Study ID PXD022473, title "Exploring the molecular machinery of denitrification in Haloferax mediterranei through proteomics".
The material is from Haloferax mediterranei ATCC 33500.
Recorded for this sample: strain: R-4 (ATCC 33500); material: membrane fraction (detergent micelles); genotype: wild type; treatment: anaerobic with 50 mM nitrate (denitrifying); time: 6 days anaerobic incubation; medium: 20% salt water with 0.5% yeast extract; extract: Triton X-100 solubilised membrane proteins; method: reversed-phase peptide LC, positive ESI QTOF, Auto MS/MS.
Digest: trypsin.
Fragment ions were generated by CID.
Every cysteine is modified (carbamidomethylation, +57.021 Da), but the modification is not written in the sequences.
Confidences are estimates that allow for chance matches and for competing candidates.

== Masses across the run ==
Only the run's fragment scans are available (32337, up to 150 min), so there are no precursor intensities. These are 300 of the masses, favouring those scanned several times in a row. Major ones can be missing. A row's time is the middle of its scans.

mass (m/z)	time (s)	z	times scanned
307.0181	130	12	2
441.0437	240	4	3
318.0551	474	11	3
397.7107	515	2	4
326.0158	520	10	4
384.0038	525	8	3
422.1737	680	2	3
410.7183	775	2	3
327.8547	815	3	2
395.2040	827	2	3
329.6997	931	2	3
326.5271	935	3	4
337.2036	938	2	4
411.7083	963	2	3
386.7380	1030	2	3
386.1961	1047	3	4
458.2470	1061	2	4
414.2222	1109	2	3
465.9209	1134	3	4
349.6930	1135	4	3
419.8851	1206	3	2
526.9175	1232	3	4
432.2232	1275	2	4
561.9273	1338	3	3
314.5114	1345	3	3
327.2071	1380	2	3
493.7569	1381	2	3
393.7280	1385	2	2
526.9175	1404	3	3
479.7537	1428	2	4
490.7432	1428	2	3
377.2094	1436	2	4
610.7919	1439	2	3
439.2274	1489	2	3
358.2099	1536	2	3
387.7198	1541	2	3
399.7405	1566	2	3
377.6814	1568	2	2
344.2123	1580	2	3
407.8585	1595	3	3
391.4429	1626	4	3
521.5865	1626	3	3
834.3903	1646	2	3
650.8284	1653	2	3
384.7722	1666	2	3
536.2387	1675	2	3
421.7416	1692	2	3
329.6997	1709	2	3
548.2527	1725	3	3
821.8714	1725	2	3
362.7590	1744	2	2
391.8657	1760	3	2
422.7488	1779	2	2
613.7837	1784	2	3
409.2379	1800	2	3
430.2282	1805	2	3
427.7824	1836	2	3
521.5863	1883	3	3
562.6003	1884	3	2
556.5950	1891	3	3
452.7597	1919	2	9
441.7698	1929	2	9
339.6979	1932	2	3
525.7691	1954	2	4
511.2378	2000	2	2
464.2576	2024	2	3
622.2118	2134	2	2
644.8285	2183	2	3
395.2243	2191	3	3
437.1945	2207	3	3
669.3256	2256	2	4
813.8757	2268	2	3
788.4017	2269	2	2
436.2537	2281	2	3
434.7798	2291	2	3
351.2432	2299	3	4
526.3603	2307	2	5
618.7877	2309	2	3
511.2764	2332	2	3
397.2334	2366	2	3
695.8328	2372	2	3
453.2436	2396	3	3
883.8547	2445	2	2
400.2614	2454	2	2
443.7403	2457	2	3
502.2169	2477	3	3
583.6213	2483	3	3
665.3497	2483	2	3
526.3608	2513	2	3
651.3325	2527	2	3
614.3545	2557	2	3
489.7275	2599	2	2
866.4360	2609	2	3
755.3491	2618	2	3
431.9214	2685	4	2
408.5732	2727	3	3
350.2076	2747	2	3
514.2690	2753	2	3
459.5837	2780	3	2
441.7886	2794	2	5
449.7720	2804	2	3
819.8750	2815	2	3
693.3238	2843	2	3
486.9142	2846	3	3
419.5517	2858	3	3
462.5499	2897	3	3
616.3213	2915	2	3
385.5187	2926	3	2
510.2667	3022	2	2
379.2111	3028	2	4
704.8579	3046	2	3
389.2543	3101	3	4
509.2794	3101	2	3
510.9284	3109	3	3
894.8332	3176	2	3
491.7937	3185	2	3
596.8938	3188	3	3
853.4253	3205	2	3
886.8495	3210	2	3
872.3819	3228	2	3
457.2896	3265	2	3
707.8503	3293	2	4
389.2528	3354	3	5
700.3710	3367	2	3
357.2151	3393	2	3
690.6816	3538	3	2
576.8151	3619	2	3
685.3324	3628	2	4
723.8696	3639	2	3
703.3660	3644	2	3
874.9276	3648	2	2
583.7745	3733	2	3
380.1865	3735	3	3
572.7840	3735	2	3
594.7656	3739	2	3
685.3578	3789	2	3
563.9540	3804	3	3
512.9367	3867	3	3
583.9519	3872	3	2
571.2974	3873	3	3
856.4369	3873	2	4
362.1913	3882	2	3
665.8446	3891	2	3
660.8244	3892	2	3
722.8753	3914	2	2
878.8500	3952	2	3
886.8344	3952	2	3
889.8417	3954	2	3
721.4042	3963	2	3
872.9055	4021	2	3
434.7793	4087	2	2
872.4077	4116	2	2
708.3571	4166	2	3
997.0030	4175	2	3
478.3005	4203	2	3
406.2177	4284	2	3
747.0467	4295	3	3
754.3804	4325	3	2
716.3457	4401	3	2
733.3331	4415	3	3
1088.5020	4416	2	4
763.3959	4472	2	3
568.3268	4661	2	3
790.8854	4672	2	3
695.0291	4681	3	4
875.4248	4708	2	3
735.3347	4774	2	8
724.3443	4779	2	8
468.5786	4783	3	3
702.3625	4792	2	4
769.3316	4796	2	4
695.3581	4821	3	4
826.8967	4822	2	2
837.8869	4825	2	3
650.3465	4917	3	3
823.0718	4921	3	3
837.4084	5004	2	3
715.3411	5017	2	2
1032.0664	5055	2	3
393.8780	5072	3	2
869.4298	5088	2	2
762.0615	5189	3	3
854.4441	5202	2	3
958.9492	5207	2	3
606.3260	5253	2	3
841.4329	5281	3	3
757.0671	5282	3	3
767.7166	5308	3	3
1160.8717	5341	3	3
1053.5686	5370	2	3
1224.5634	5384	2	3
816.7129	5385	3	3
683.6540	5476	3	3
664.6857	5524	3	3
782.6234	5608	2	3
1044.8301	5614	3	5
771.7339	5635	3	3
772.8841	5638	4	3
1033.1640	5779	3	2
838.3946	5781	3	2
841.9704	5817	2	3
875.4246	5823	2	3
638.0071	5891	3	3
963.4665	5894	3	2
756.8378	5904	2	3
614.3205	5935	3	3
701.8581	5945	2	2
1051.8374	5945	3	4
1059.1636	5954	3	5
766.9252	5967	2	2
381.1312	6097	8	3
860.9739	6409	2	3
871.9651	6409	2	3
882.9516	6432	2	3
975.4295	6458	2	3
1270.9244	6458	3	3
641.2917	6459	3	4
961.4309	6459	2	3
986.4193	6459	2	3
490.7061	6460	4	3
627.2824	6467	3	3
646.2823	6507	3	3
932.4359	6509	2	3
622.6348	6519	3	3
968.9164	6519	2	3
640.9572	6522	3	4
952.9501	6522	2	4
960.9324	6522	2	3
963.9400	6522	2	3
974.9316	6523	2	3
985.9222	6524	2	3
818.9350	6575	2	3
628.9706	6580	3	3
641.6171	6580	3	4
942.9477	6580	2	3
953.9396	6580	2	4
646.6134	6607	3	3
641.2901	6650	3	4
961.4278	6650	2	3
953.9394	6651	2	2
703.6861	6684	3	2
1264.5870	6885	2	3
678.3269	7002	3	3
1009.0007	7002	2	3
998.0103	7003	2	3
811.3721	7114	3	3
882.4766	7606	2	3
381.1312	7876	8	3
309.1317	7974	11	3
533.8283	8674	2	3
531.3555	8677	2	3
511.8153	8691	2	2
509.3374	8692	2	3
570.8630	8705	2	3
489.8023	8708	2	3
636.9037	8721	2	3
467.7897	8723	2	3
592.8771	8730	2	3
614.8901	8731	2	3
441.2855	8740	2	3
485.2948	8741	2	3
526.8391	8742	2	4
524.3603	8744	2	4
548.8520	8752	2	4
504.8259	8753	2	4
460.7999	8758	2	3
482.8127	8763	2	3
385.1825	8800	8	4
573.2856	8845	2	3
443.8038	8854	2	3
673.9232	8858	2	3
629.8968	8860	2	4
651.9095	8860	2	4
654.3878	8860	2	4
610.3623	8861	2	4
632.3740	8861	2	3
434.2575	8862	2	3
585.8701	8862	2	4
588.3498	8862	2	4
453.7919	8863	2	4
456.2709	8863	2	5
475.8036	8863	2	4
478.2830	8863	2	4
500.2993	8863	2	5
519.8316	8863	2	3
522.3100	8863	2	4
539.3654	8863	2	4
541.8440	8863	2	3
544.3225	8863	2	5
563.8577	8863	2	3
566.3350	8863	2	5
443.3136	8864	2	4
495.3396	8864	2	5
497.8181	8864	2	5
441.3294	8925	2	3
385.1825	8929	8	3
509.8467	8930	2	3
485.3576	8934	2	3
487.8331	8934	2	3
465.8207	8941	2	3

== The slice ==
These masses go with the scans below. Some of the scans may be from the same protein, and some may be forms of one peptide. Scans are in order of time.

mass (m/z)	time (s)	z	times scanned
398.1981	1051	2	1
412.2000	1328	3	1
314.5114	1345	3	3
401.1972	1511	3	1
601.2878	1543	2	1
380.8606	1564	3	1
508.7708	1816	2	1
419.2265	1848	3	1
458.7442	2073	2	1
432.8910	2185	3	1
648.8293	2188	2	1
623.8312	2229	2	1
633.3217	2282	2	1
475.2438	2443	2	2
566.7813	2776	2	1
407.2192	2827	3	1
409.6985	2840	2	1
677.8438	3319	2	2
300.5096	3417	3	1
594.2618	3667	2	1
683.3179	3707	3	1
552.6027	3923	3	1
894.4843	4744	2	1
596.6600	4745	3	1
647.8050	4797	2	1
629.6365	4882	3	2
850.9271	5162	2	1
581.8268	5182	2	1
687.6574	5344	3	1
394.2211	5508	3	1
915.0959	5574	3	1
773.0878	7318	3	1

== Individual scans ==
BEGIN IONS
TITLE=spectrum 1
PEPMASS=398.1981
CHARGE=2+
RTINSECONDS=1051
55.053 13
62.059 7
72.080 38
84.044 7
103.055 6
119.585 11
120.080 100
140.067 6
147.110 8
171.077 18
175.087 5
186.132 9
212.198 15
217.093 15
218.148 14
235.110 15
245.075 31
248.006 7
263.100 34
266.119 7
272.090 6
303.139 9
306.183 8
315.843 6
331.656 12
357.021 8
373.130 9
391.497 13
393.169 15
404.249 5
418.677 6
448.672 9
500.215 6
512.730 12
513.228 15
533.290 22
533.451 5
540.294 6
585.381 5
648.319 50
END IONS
Best match: FDEVSAK
ID confidence: very strong, 99%
Labelled peaks:
y(1) 147.11
y(2) 218.15
y(4) 404.25
y(5) 533.29
y(6) 648.32
b(2) 263.10
a(2) 235.11
internal-DE 245.08
imm V 72.08
imm E-H2O 84.04
imm F 120.08

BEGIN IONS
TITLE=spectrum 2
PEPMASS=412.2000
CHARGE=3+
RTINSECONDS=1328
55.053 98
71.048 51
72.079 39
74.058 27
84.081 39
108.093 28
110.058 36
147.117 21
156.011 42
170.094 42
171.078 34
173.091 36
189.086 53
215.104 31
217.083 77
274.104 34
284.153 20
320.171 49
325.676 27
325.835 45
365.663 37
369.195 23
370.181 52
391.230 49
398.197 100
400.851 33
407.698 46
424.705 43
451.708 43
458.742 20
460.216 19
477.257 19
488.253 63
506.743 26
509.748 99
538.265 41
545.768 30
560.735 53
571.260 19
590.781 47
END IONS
Best match: no confident match

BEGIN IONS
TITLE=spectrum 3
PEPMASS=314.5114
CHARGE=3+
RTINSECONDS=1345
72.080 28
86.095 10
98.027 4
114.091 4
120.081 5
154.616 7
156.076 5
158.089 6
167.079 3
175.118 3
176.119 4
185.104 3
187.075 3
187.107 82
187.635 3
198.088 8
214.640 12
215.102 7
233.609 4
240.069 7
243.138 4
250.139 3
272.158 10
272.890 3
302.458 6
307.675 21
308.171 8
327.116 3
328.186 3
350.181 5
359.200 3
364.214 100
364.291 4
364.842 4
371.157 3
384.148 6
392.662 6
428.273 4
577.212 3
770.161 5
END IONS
Best match: DVLADRPR
ID confidence: very strong, 99%
Labelled peaks:
y(1) 175.12
y(3) 428.27
y(3)++ 214.64
y(4)++ 272.16
y(5)++ 307.68
y(6)++ 364.21
b(2) 215.10
b(3) 328.19
y(1)-NH3 158.09
a(2) 187.11
imm V 72.08
imm L/I 86.10

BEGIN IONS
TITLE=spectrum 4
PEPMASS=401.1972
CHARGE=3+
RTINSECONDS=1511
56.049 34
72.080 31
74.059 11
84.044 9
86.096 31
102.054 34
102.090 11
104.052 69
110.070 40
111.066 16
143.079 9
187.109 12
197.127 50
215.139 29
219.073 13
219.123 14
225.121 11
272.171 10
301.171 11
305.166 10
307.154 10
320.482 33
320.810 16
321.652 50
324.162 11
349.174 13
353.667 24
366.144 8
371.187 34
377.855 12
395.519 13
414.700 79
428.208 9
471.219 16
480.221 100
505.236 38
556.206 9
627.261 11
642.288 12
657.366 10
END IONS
Best match: ELMSVHGDTGR
ID confidence: strong, 90%
Labelled peaks:
y(5) 505.24
y(6) 642.29
y(6)++ 321.65
y(7)++ 371.19
y(8)++ 414.70
y(9)++ 480.22
y(9)+++ 320.48
b(6)++ 349.17
y(9)-H2O++ 471.22
b(2)-H2O 225.12
a(1) 102.05
a(2) 215.14
prec-NH3+++ 395.52
internal-SV 187.11
imm V 72.08
imm T 74.06
imm E-H2O 84.04
imm L/I 86.10
imm M 104.05
imm H 110.07

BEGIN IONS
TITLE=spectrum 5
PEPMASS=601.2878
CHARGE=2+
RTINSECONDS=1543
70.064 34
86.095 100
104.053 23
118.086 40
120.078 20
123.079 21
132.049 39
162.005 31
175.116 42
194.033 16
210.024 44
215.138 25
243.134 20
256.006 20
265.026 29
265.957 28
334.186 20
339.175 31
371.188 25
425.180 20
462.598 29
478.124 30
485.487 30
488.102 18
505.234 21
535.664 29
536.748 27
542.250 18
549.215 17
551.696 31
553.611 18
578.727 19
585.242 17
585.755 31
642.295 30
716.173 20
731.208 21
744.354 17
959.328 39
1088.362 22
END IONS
Same neutral mass as scan 4, at another charge. The peaks in common include scan 4's y(5), y(6) and y(7)++.
Best match: ELMSVHGDTGR
ID confidence: strong, 95%
Labelled peaks:
y(1) 175.12
y(5) 505.23
y(6) 642.30
y(7)++ 371.19
b(2) 243.13
a(2) 215.14
imm L/I 86.10
imm M 104.05

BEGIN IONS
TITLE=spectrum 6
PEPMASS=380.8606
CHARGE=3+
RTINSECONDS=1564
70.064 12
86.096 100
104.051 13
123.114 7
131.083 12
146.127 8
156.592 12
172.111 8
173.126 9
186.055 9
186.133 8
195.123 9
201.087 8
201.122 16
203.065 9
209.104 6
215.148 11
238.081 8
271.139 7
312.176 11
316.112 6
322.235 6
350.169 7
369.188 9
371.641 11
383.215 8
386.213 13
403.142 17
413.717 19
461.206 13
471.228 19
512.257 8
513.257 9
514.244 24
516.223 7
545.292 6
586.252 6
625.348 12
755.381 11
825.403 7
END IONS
Best match: LSDAELEAHR
ID confidence: very strong, 99%
Labelled peaks:
y(2) 312.18
y(2)++ 156.59
y(3) 383.22
y(4) 512.26
y(5) 625.35
y(9)++ 514.24
b(2) 201.12
b(5) 516.22
y(6)-NH3++ 369.19
a(2) 173.13
internal-AE 201.09
internal-SD 203.07
internal-AH 209.10
internal-DAE 316.11
internal-SDAE 403.14
imm L/I 86.10

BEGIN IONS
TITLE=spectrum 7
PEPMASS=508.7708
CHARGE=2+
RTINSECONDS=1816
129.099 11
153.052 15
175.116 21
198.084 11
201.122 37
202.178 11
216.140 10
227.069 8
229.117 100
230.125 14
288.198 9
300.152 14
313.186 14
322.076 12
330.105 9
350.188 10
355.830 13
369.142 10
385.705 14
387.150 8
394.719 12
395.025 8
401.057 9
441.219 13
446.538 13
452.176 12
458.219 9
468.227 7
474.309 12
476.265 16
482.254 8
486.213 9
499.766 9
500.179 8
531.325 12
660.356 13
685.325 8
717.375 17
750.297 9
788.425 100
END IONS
Best match: VEAGEGVSIR
ID confidence: very strong, 99%
Labelled peaks:
y(1) 175.12
y(2) 288.20
y(4) 474.31
y(5) 531.33
y(6) 660.36
y(7) 717.38
y(8) 788.43
y(8)++ 394.72
b(2) 229.12
b(3) 300.15
b(5) 486.21
y(7)-H2O++ 350.19
y(8)-H2O++ 385.71
a(2) 201.12
a(5) 458.22
prec-H2O++ 499.77
internal-EAGE 387.15

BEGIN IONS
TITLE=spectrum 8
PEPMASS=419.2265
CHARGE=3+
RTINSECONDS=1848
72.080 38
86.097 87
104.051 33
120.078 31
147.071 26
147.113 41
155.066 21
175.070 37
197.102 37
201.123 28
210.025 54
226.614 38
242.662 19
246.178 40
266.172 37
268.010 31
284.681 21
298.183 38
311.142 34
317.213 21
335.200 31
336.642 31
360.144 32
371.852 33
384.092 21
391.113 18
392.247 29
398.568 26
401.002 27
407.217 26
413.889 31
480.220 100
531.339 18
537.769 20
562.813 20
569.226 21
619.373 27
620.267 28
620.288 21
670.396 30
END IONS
Best match: NHEVASSLTAVK
ID confidence: strong, 90%
Labelled peaks:
y(1) 147.11
y(2) 246.18
y(3) 317.21
b(4) 480.22
y(4)-NH3++ 201.12
b(6)-H2O 620.29
imm V 72.08
imm L/I 86.10

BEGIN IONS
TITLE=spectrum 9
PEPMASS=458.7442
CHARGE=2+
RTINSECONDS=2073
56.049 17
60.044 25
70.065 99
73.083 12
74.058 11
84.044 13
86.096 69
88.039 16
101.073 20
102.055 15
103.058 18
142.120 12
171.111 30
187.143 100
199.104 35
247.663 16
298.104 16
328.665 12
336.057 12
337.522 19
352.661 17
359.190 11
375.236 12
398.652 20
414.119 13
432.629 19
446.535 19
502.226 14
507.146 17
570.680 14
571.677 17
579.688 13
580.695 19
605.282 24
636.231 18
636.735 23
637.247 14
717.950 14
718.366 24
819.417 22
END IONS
Best match: PTLDDISR
ID confidence: strong, 90%
Labelled peaks:
y(3) 375.24
y(5) 605.28
y(6) 718.37
y(7) 819.42
b(2) 199.10
a(2) 171.11
imm S 60.04
imm P 70.07
imm L/I 86.10
imm D 88.04

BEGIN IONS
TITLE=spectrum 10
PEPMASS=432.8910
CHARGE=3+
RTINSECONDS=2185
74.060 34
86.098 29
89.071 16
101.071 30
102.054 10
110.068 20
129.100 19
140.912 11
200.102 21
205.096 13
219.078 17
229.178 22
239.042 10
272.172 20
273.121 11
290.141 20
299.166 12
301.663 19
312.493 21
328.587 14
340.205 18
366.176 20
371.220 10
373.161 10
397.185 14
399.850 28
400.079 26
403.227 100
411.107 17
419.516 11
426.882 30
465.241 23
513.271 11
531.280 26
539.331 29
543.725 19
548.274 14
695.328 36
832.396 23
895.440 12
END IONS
Best match: HLDVTEAQIDR
ID confidence: very strong, 99%
Labelled peaks:
y(2) 290.14
y(3) 403.23
y(4) 531.28
y(5)++ 301.66
y(7) 832.40
b(3) 366.18
b(4) 465.24
b(6) 695.33
y(2)-NH3 273.12
y(4)-H2O 513.27
b(5)-H2O 548.27
prec-H2O+++ 426.88
internal-AQ 200.10
imm T 74.06
imm L/I 86.10
imm Q 101.07
imm E 102.05
imm H 110.07

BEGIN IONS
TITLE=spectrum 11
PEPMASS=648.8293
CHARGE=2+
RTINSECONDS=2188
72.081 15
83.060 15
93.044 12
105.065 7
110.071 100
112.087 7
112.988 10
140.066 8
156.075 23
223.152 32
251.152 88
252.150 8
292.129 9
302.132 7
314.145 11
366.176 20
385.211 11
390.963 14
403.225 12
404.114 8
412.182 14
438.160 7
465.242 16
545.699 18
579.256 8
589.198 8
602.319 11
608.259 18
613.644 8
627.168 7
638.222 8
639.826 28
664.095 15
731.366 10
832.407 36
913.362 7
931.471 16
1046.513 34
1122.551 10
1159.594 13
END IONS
The same neutral mass as scan 10, at another charge and at about the same time. Shared peaks include scan 10's b(3), b(4), y(3) and y(7).
Best match: HLDVTEAQIDR
ID confidence: very strong, 99%
Labelled peaks:
y(3) 403.23
y(5) 602.32
y(6) 731.37
y(7) 832.41
y(8) 931.47
y(9) 1046.51
y(10) 1159.59
b(2) 251.15
b(3) 366.18
b(4) 465.24
b(10) 1122.55
a(2) 223.15
prec-H2O++ 639.83
internal-TEA 302.13
imm V 72.08
imm H 110.07
imm R-NH3 112.09

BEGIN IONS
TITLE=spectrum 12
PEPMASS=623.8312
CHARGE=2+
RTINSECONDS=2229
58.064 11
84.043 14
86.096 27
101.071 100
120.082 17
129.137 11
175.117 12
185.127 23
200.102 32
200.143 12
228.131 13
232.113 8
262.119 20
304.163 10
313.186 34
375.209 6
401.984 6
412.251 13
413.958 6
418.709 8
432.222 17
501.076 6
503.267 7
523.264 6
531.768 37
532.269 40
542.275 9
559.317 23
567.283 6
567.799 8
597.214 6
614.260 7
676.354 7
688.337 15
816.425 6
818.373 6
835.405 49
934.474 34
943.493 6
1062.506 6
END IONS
Best match: LAQVFQQQER
ID confidence: very strong, 99%
Labelled peaks:
y(1) 175.12
y(2) 304.16
y(3) 432.22
y(5) 688.34
y(6) 835.41
y(7) 934.47
y(8)++ 531.77
y(9)++ 567.28
b(2) 185.13
b(3) 313.19
b(4) 412.25
b(5) 559.32
b(8) 943.49
y(4)-H2O 542.28
y(6)-NH3 818.37
y(8)-NH3++ 523.26
internal-AQ 200.10
imm E-H2O 84.04
imm L/I 86.10
imm Q 101.07
imm F 120.08
y(8)++ isotope 532.27

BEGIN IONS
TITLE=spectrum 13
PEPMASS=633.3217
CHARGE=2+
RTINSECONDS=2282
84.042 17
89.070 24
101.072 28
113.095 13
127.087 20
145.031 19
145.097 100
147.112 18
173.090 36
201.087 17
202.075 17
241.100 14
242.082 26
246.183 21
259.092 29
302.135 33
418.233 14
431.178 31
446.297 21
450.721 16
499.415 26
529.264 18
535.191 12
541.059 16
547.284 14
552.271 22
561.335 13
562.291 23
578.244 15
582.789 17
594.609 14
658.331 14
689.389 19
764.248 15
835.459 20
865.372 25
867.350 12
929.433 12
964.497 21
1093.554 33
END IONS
Best match: TAEEFQNTVVK
ID confidence: very strong, 99%
Labelled peaks:
y(1) 147.11
y(2) 246.18
y(4) 446.30
y(7) 835.46
y(7)++ 418.23
y(8) 964.50
y(9) 1093.55
y(9)++ 547.28
y(10)++ 582.79
b(2) 173.09
b(3) 302.14
b(4) 431.18
b(5) 578.24
a(2) 145.10
internal-AE 201.09
internal-EE 259.09

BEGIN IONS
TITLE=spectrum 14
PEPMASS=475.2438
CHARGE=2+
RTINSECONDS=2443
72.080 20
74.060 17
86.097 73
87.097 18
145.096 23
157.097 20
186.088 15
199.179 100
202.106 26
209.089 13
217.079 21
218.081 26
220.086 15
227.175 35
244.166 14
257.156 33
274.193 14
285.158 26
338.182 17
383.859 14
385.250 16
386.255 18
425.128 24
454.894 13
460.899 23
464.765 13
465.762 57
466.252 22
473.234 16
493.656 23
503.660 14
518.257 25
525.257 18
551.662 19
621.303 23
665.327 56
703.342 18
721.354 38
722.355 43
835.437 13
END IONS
Best match: AGGVFEDVR
ID confidence: strong, 90%
Labelled peaks:
y(4) 518.26
y(5) 665.33
b(3) 186.09
b(4) 285.16
y(2)-NH3 257.16
imm V 72.08

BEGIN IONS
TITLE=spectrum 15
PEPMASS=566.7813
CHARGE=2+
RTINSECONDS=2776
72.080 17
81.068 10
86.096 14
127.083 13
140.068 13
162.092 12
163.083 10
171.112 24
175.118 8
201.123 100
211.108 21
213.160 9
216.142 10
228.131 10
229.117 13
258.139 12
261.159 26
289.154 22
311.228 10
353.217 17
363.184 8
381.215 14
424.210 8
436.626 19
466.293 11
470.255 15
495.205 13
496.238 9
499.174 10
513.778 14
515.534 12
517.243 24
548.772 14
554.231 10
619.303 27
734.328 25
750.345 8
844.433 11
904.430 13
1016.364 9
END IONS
Best match: EVGLDTDDLR
ID confidence: very strong, 99%
Labelled peaks:
y(1) 175.12
y(5) 619.30
y(6) 734.33
y(7)++ 424.21
y(8) 904.43
b(2) 229.12
b(2)-H2O 211.11
b(4)-H2O 381.22
b(5)-H2O 496.24
a(2) 201.12
internal-GL 171.11
imm V 72.08
imm L/I 86.10

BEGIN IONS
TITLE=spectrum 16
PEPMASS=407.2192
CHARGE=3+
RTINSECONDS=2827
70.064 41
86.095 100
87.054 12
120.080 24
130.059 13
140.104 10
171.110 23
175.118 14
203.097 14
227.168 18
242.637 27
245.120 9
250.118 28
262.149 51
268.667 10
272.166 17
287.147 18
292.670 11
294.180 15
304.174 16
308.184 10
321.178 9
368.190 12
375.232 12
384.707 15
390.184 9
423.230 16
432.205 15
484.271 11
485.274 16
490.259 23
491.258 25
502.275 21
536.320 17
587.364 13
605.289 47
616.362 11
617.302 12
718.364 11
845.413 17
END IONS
Compared with scan 9, this peptide measures about 303.16 Da heavier. Recurring here: scan 9's y(3), y(5) and y(6). Moved by the same mass: that scan's b(2) to 502.28 (b(4) here).
Best match: FRPTLDDISR
ID confidence: very strong, 99%
Labelled peaks:
y(1) 175.12
y(2) 262.15
y(3) 375.23
y(4) 490.26
y(5) 605.29
y(6) 718.36
b(2) 304.17
b(4) 502.28
b(5)++ 308.18
b(7) 845.41
y(2)-NH3 245.12
b(2)-NH3 287.15
b(4)-H2O 484.27
b(4)-H2O++ 242.64
imm P 70.06
imm L/I 86.10
imm F 120.08

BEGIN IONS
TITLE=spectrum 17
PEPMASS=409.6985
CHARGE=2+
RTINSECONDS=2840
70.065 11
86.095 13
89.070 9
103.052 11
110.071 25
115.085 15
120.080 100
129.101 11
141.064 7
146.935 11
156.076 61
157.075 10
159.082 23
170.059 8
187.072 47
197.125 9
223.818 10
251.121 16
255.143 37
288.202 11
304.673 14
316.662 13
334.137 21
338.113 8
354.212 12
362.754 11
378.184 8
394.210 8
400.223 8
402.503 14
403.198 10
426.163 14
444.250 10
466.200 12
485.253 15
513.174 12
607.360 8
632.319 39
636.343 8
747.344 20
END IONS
Best match: ADFMVVH
ID confidence: very strong, 99%
Labelled peaks:
y(1) 156.08
y(2) 255.14
y(3) 354.21
y(4) 485.25
y(5) 632.32
y(5)++ 316.66
y(6) 747.34
b(2) 187.07
b(3) 334.14
internal-FMV 378.18
imm H 110.07
imm F 120.08

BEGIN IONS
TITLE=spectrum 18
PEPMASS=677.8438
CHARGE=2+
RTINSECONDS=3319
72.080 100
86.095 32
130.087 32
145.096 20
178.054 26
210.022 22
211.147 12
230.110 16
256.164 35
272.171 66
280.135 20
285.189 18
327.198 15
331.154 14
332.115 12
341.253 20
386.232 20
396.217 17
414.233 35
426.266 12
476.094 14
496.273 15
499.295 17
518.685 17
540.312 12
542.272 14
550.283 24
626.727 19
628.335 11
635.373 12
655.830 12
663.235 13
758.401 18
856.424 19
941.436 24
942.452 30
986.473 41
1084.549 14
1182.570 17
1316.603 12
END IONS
Best match: unknown

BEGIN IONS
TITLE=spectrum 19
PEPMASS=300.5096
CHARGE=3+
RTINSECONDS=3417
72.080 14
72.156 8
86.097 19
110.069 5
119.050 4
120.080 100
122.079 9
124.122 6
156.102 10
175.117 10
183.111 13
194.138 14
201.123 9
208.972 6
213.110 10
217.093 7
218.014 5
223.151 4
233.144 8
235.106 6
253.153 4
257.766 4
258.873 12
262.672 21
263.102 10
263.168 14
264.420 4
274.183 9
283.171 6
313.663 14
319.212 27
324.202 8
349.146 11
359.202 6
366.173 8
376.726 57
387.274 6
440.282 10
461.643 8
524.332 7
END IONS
Best match: FDLHLVR
ID confidence: very strong, 99%
Labelled peaks:
y(1) 175.12
y(2) 274.18
y(3) 387.27
y(3)++ 194.14
y(4) 524.33
y(4)++ 262.67
y(5)++ 319.21
y(6)++ 376.73
b(2) 263.10
b(5)++ 313.66
a(2) 235.11
imm V 72.08
imm L/I 86.10
imm H 110.07
imm F 120.08

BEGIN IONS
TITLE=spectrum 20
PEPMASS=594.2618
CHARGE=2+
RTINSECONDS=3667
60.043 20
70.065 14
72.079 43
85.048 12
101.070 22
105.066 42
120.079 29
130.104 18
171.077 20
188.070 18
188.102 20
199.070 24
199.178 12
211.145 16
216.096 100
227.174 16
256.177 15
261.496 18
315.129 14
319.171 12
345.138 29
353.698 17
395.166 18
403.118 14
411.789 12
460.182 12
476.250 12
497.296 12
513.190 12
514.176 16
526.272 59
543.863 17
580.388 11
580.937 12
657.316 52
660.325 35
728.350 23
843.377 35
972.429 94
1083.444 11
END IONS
Best match: SQEDAMGFFR
ID confidence: very strong, 99%
Labelled peaks:
y(4) 526.27
y(5) 657.32
y(6) 728.35
y(7) 843.38
y(8) 972.43
b(2) 216.10
b(3) 345.14
y(9)-NH3 1083.44
b(2)-NH3 199.07
b(5)-H2O 513.19
b(5)-NH3 514.18
a(1) 60.04
a(2) 188.10
imm Q 101.07
imm F 120.08

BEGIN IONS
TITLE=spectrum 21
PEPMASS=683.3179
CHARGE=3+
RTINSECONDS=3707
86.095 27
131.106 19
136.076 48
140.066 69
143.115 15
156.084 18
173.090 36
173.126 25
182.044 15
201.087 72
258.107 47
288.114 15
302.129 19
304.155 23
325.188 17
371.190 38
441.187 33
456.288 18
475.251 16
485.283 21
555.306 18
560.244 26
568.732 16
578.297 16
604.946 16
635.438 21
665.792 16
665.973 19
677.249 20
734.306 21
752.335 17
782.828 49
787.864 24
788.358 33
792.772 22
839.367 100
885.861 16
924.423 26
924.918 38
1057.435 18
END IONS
Best match: AEGLLSDESVDEFSHGAER
ID confidence: weak, 60%
Labelled peaks:
y(14)++ 782.83
y(15)++ 839.37
y(17)++ 924.42
b(2) 201.09
b(3) 258.11
b(4) 371.19
a(2) 173.09
imm L/I 86.10
y(17)++ isotope 924.92

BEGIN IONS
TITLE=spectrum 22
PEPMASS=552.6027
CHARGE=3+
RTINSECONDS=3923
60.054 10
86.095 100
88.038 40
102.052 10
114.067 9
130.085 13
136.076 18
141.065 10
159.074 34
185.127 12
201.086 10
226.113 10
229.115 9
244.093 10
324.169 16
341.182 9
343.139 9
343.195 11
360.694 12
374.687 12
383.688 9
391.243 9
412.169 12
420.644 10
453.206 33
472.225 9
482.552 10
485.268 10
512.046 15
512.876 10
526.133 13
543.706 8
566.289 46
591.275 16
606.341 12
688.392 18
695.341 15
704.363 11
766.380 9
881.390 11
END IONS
Best match: LAADLYGADAELYDR
ID confidence: very strong, 99%
Labelled peaks:
y(3) 453.21
y(4) 566.29
y(5) 695.34
y(6) 766.38
y(6)++ 383.69
y(7) 881.39
b(2) 185.13
b(7) 704.36
y(6)-H2O++ 374.69
internal-AE 201.09
internal-DL 229.12
internal-GAD 244.09
imm L/I 86.10
imm D 88.04
imm Y 136.08

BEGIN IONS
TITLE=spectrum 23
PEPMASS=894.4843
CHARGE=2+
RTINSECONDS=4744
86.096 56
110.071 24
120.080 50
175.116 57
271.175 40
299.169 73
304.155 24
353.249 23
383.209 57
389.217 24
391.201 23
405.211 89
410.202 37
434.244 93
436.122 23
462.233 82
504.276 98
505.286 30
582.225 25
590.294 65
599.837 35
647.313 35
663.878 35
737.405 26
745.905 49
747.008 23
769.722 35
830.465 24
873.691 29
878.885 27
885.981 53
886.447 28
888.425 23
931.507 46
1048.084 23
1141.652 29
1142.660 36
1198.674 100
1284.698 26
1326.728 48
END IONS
Best match: AGGLYQGPITNLVVTER
ID confidence: very strong, 99%
Labelled peaks:
y(1) 175.12
y(3) 405.21
y(4) 504.28
y(7) 830.47
y(8) 931.51
y(10) 1141.65
y(11) 1198.67
y(11)++ 599.84
y(12) 1326.73
y(12)++ 663.88
b(4) 299.17
b(5) 462.23
b(6) 590.29
b(7) 647.31
b(13) 1284.70
a(4) 271.18
prec-NH3++ 885.98
imm L/I 86.10
y(10) isotope 1142.66

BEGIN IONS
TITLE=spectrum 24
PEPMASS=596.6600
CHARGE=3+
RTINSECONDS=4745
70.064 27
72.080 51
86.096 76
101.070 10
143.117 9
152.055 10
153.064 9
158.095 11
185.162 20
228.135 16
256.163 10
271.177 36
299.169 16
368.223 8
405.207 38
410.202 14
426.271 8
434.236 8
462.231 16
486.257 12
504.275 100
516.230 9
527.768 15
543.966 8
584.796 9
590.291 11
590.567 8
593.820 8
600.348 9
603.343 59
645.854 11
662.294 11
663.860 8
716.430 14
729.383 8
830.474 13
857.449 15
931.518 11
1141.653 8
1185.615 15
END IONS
The same neutral mass as scan 23, in a different charge state and at about the same time. Shared peaks include scan 23's b(4), b(5), b(6), y(3), y(4), y(7), y(8) and y(10).
Best match: AGGLYQGPITNLVVTER
ID confidence: very strong, 99%
Labelled peaks:
y(3) 405.21
y(4) 504.28
y(5) 603.34
y(6) 716.43
y(7) 830.47
y(8) 931.52
y(10) 1141.65
b(4) 299.17
b(5) 462.23
b(6) 590.29
b(9) 857.45
b(12) 1185.62
a(2) 101.07
a(4) 271.18
a(5) 434.24
internal-NL 228.14
internal-NLVV 426.27
imm P 70.06
imm V 72.08
imm L/I 86.10

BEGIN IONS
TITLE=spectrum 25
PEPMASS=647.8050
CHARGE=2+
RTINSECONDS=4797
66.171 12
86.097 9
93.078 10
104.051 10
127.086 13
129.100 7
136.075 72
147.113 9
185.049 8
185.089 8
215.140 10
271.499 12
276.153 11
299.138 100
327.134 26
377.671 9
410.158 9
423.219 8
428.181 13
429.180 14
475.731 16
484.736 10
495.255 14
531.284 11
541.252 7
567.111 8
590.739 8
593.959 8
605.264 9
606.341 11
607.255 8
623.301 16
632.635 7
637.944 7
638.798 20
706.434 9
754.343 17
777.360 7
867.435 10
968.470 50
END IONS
Best match: YYTLMEAFEK
ID confidence: very strong, 99%
Labelled peaks:
y(1) 147.11
y(2) 276.15
y(3) 423.22
y(5) 623.30
y(6) 754.34
y(6)++ 377.67
y(7) 867.44
y(8) 968.47
y(8)++ 484.74
b(2) 327.13
b(3) 428.18
y(1)-H2O 129.10
y(8)-H2O++ 475.73
a(2) 299.14
prec-H2O++ 638.80
internal-TL 215.14
imm L/I 86.10
imm M 104.05
imm Y 136.08

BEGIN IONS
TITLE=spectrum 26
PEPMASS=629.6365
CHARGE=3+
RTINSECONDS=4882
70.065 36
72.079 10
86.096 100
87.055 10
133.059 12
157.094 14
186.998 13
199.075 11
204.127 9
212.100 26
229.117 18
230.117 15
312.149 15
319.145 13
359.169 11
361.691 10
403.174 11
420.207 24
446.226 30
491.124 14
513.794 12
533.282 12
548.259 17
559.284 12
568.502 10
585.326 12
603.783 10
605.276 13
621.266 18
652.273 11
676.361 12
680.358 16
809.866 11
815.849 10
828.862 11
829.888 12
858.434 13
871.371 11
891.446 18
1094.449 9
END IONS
Best match: LDGDVHIMDPNFLMNR
ID confidence: strong, 90%
Labelled peaks:
y(4) 533.28
y(5) 680.36
y(7) 891.45
y(7)++ 446.23
y(14)++ 829.89
b(2) 229.12
b(6)++ 319.15
y(3)-NH3 403.17
internal-PN 212.10
internal-PNF 359.17
imm P 70.07
imm V 72.08
imm L/I 86.10
imm N 87.06

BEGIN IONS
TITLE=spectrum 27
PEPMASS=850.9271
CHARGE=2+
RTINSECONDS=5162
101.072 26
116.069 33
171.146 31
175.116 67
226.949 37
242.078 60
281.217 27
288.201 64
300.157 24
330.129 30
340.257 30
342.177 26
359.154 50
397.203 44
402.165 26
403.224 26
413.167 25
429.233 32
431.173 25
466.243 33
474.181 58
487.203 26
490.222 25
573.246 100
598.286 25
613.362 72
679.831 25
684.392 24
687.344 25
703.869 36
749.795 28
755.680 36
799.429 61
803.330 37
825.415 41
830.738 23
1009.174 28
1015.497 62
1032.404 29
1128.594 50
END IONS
Best match: (+43.01)-TDVDVLSEDAPLDLR
ID confidence: strong, 90%
Labelled peaks:
y(1) 175.12
y(2) 288.20
y(3) 403.22
y(5) 613.36
y(6) 684.39
y(7) 799.43
y(9) 1015.50
y(10) 1128.59
b(3) 359.15
b(4) 474.18
b(5) 573.25
b(2)-H2O 242.08
internal-DVD 330.13
internal-DAPL 397.20
internal-EDAP 413.17
internal-VLSE 429.23

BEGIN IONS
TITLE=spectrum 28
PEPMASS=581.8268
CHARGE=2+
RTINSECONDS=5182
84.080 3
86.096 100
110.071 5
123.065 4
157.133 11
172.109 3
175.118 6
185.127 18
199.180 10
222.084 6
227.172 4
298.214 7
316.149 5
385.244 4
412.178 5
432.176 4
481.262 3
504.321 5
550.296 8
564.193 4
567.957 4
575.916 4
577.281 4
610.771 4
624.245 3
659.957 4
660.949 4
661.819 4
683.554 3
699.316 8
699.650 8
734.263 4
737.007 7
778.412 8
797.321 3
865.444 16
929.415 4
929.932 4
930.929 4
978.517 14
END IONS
Best match: ALLSDLFVER
ID confidence: very strong, 99%
Labelled peaks:
y(1) 175.12
y(4) 550.30
y(6) 778.41
y(7) 865.44
y(8) 978.52
b(2) 185.13
b(3) 298.21
b(4) 385.24
y(8)-NH3++ 481.26
a(2) 157.13
internal-LSD 316.15
imm L/I 86.10

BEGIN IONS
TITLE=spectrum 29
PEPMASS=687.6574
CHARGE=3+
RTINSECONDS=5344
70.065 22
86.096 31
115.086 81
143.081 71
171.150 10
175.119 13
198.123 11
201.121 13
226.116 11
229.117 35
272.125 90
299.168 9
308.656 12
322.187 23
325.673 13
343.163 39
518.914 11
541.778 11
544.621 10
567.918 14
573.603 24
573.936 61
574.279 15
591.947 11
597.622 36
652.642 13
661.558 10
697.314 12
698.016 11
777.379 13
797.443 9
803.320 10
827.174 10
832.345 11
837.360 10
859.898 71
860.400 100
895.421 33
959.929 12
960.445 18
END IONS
Best match: (+43.01)-VEAPQTDEGWFALHDFR
ID confidence: very weak, 35%
Labelled peaks:
y(1) 175.12
y(2) 322.19
y(4) 574.28
y(14)++ 859.90
y(14)+++ 573.60
y(15)++ 895.42
y(16)++ 959.93
b(1) 143.08
b(2) 272.13
b(3) 343.16
a(1) 115.09
imm P 70.07
imm L/I 86.10
y(14)++ isotope 860.40

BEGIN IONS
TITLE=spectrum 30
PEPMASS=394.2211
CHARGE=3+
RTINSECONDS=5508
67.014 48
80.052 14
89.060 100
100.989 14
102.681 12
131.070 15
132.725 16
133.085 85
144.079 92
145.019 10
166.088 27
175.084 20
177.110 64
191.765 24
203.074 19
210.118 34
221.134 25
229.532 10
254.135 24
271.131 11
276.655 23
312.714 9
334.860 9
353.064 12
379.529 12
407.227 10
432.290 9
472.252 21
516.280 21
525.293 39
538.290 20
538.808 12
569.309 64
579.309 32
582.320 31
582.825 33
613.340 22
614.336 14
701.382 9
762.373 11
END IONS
Best match: no peptide assigned

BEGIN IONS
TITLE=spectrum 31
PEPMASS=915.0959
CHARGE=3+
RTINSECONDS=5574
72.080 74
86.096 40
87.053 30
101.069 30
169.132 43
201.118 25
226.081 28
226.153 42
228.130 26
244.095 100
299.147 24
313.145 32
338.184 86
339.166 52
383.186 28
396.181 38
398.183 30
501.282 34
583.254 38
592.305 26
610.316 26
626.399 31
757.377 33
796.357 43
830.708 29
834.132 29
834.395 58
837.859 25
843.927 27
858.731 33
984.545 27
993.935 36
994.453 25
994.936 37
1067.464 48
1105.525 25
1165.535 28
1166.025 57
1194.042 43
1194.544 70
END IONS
Best match: ENIGPVFGNTVFSTDYPWHEDYR
ID confidence: strong, 90%
Labelled peaks:
y(2) 338.18
y(8)++ 583.25
y(16)++ 993.94
y(17)++ 1067.46
y(19)++ 1165.54
y(20)++ 1194.04
b(2) 244.10
b(6) 610.32
b(7) 757.38
b(2)-H2O 226.08
b(3)-H2O 339.17
b(4)-H2O 396.18
b(6)-H2O 592.31
b(21)-H2O++ 1194.54
imm V 72.08
imm L/I 86.10

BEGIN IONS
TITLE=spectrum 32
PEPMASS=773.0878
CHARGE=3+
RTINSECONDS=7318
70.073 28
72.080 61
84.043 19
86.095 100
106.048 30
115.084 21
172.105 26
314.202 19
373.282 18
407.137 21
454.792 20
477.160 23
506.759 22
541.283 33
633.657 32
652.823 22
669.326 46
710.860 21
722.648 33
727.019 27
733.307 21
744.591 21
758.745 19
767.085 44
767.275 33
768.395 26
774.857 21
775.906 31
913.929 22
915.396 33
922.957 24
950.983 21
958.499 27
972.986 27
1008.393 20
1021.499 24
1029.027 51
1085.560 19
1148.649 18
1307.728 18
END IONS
Best match: unknown

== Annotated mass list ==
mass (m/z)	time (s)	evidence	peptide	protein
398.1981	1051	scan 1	FDEVSAK	Heme-binding protein (I3R5Y9)
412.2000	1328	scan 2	unknown	-
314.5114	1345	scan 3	DVLADRPR	Heme-binding protein (I3R5Y9)
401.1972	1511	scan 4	ELMSVHGDTGR	Heme-binding protein (I3R5Y9)
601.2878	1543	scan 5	ELMSVHGDTGR	Heme-binding protein (I3R5Y9)
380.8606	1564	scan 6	LSDAELEAHR	nadE
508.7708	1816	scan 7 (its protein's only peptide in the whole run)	VEAGEGVSIR	purM (rests on one peptide)
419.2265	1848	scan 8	NHEVASSLTAVK	Fe3+-hydroxamate ABC transporter substrate-binding protein (I3R6B9)
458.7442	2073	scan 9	PTLDDISR	Heme-binding protein (I3R5Y9)
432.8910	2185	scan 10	HLDVTEAQIDR	nadE
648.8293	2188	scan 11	HLDVTEAQIDR	nadE
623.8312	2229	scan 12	LAQVFQQQER	Fe3+-hydroxamate ABC transporter substrate-binding protein (I3R6B9)
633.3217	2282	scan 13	TAEEFQNTVVK	Fe3+-hydroxamate ABC transporter substrate-binding protein (I3R6B9)
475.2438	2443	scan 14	AGGVFEDVR	paaJ
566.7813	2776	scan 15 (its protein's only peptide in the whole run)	EVGLDTDDLR	Uncharacterized protein (I3R1K1) (rests on one peptide)
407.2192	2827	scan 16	FRPTLDDISR	Heme-binding protein (I3R5Y9)
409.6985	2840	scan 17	ADFMVVH	Heme-binding protein (I3R5Y9)
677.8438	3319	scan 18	unknown	-
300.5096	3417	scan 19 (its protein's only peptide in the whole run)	FDLHLVR	Conditioned medium-induced protein 4 (I3R154) (rests on one peptide)
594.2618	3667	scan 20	SQEDAMGFFR	Heme-binding protein (I3R5Y9)
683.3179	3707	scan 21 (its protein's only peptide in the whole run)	AEGLLSDESVDEFSHGAER (uncertain)	DUF7115 domain-containing protein (I3R7K4), if the peptide is right (rests on one peptide)
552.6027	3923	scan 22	LAADLYGADAELYDR	Fe3+-hydroxamate ABC transporter substrate-binding protein (I3R6B9)
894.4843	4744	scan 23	AGGLYQGPITNLVVTER	Fe3+-hydroxamate ABC transporter substrate-binding protein (I3R6B9)
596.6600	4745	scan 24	AGGLYQGPITNLVVTER	Fe3+-hydroxamate ABC transporter substrate-binding protein (I3R6B9)
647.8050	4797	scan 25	YYTLMEAFEK	Fe3+-hydroxamate ABC transporter substrate-binding protein (I3R6B9)
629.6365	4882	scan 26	LDGDVHIMDPNFLMNR	Fe3+-hydroxamate ABC transporter substrate-binding protein (I3R6B9)
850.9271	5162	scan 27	(+43.01)-TDVDVLSEDAPLDLR	nadE
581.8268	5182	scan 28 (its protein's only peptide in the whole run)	ALLSDLFVER	Major facilitator superfamily transporter (I3RB36) (rests on one peptide)
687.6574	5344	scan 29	(+43.01)-VEAPQTDEGWFALHDFR (only a guess)	Heme-binding protein (I3R5Y9), if the peptide is right
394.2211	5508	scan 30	unknown	-
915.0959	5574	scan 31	ENIGPVFGNTVFSTDYPWHEDYR	Fe3+-hydroxamate ABC transporter substrate-binding protein (I3R6B9)
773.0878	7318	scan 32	unknown	-

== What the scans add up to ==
- Scans 1, 3, 4, 5, 9, 16, 17 and 20: 7 peptides of Heme-binding protein (HFX_1953, I3R5Y9). These scans cover residues 68-84, 173-183, 225-231, 477-486 and 499-506 of its 511 residues. Scan 29 may belong here too.
- Scans 6, 10, 11 and 27: 3 peptides of NH(3)-dependent NAD(+) synthetase (nadE, I3R5Z8). These scans cover residues 2-26 and 243-253 of its 276 residues.
- Scans 8, 12, 13, 22, 23, 24, 25, 26 and 31: 8 peptides of Fe3+-hydroxamate ABC transporter substrate-binding protein (HFX_2088, I3R6B9). These scans cover residues 139-154, 168-210, 311-321, 325-336 and 343-374 of its 385 residues.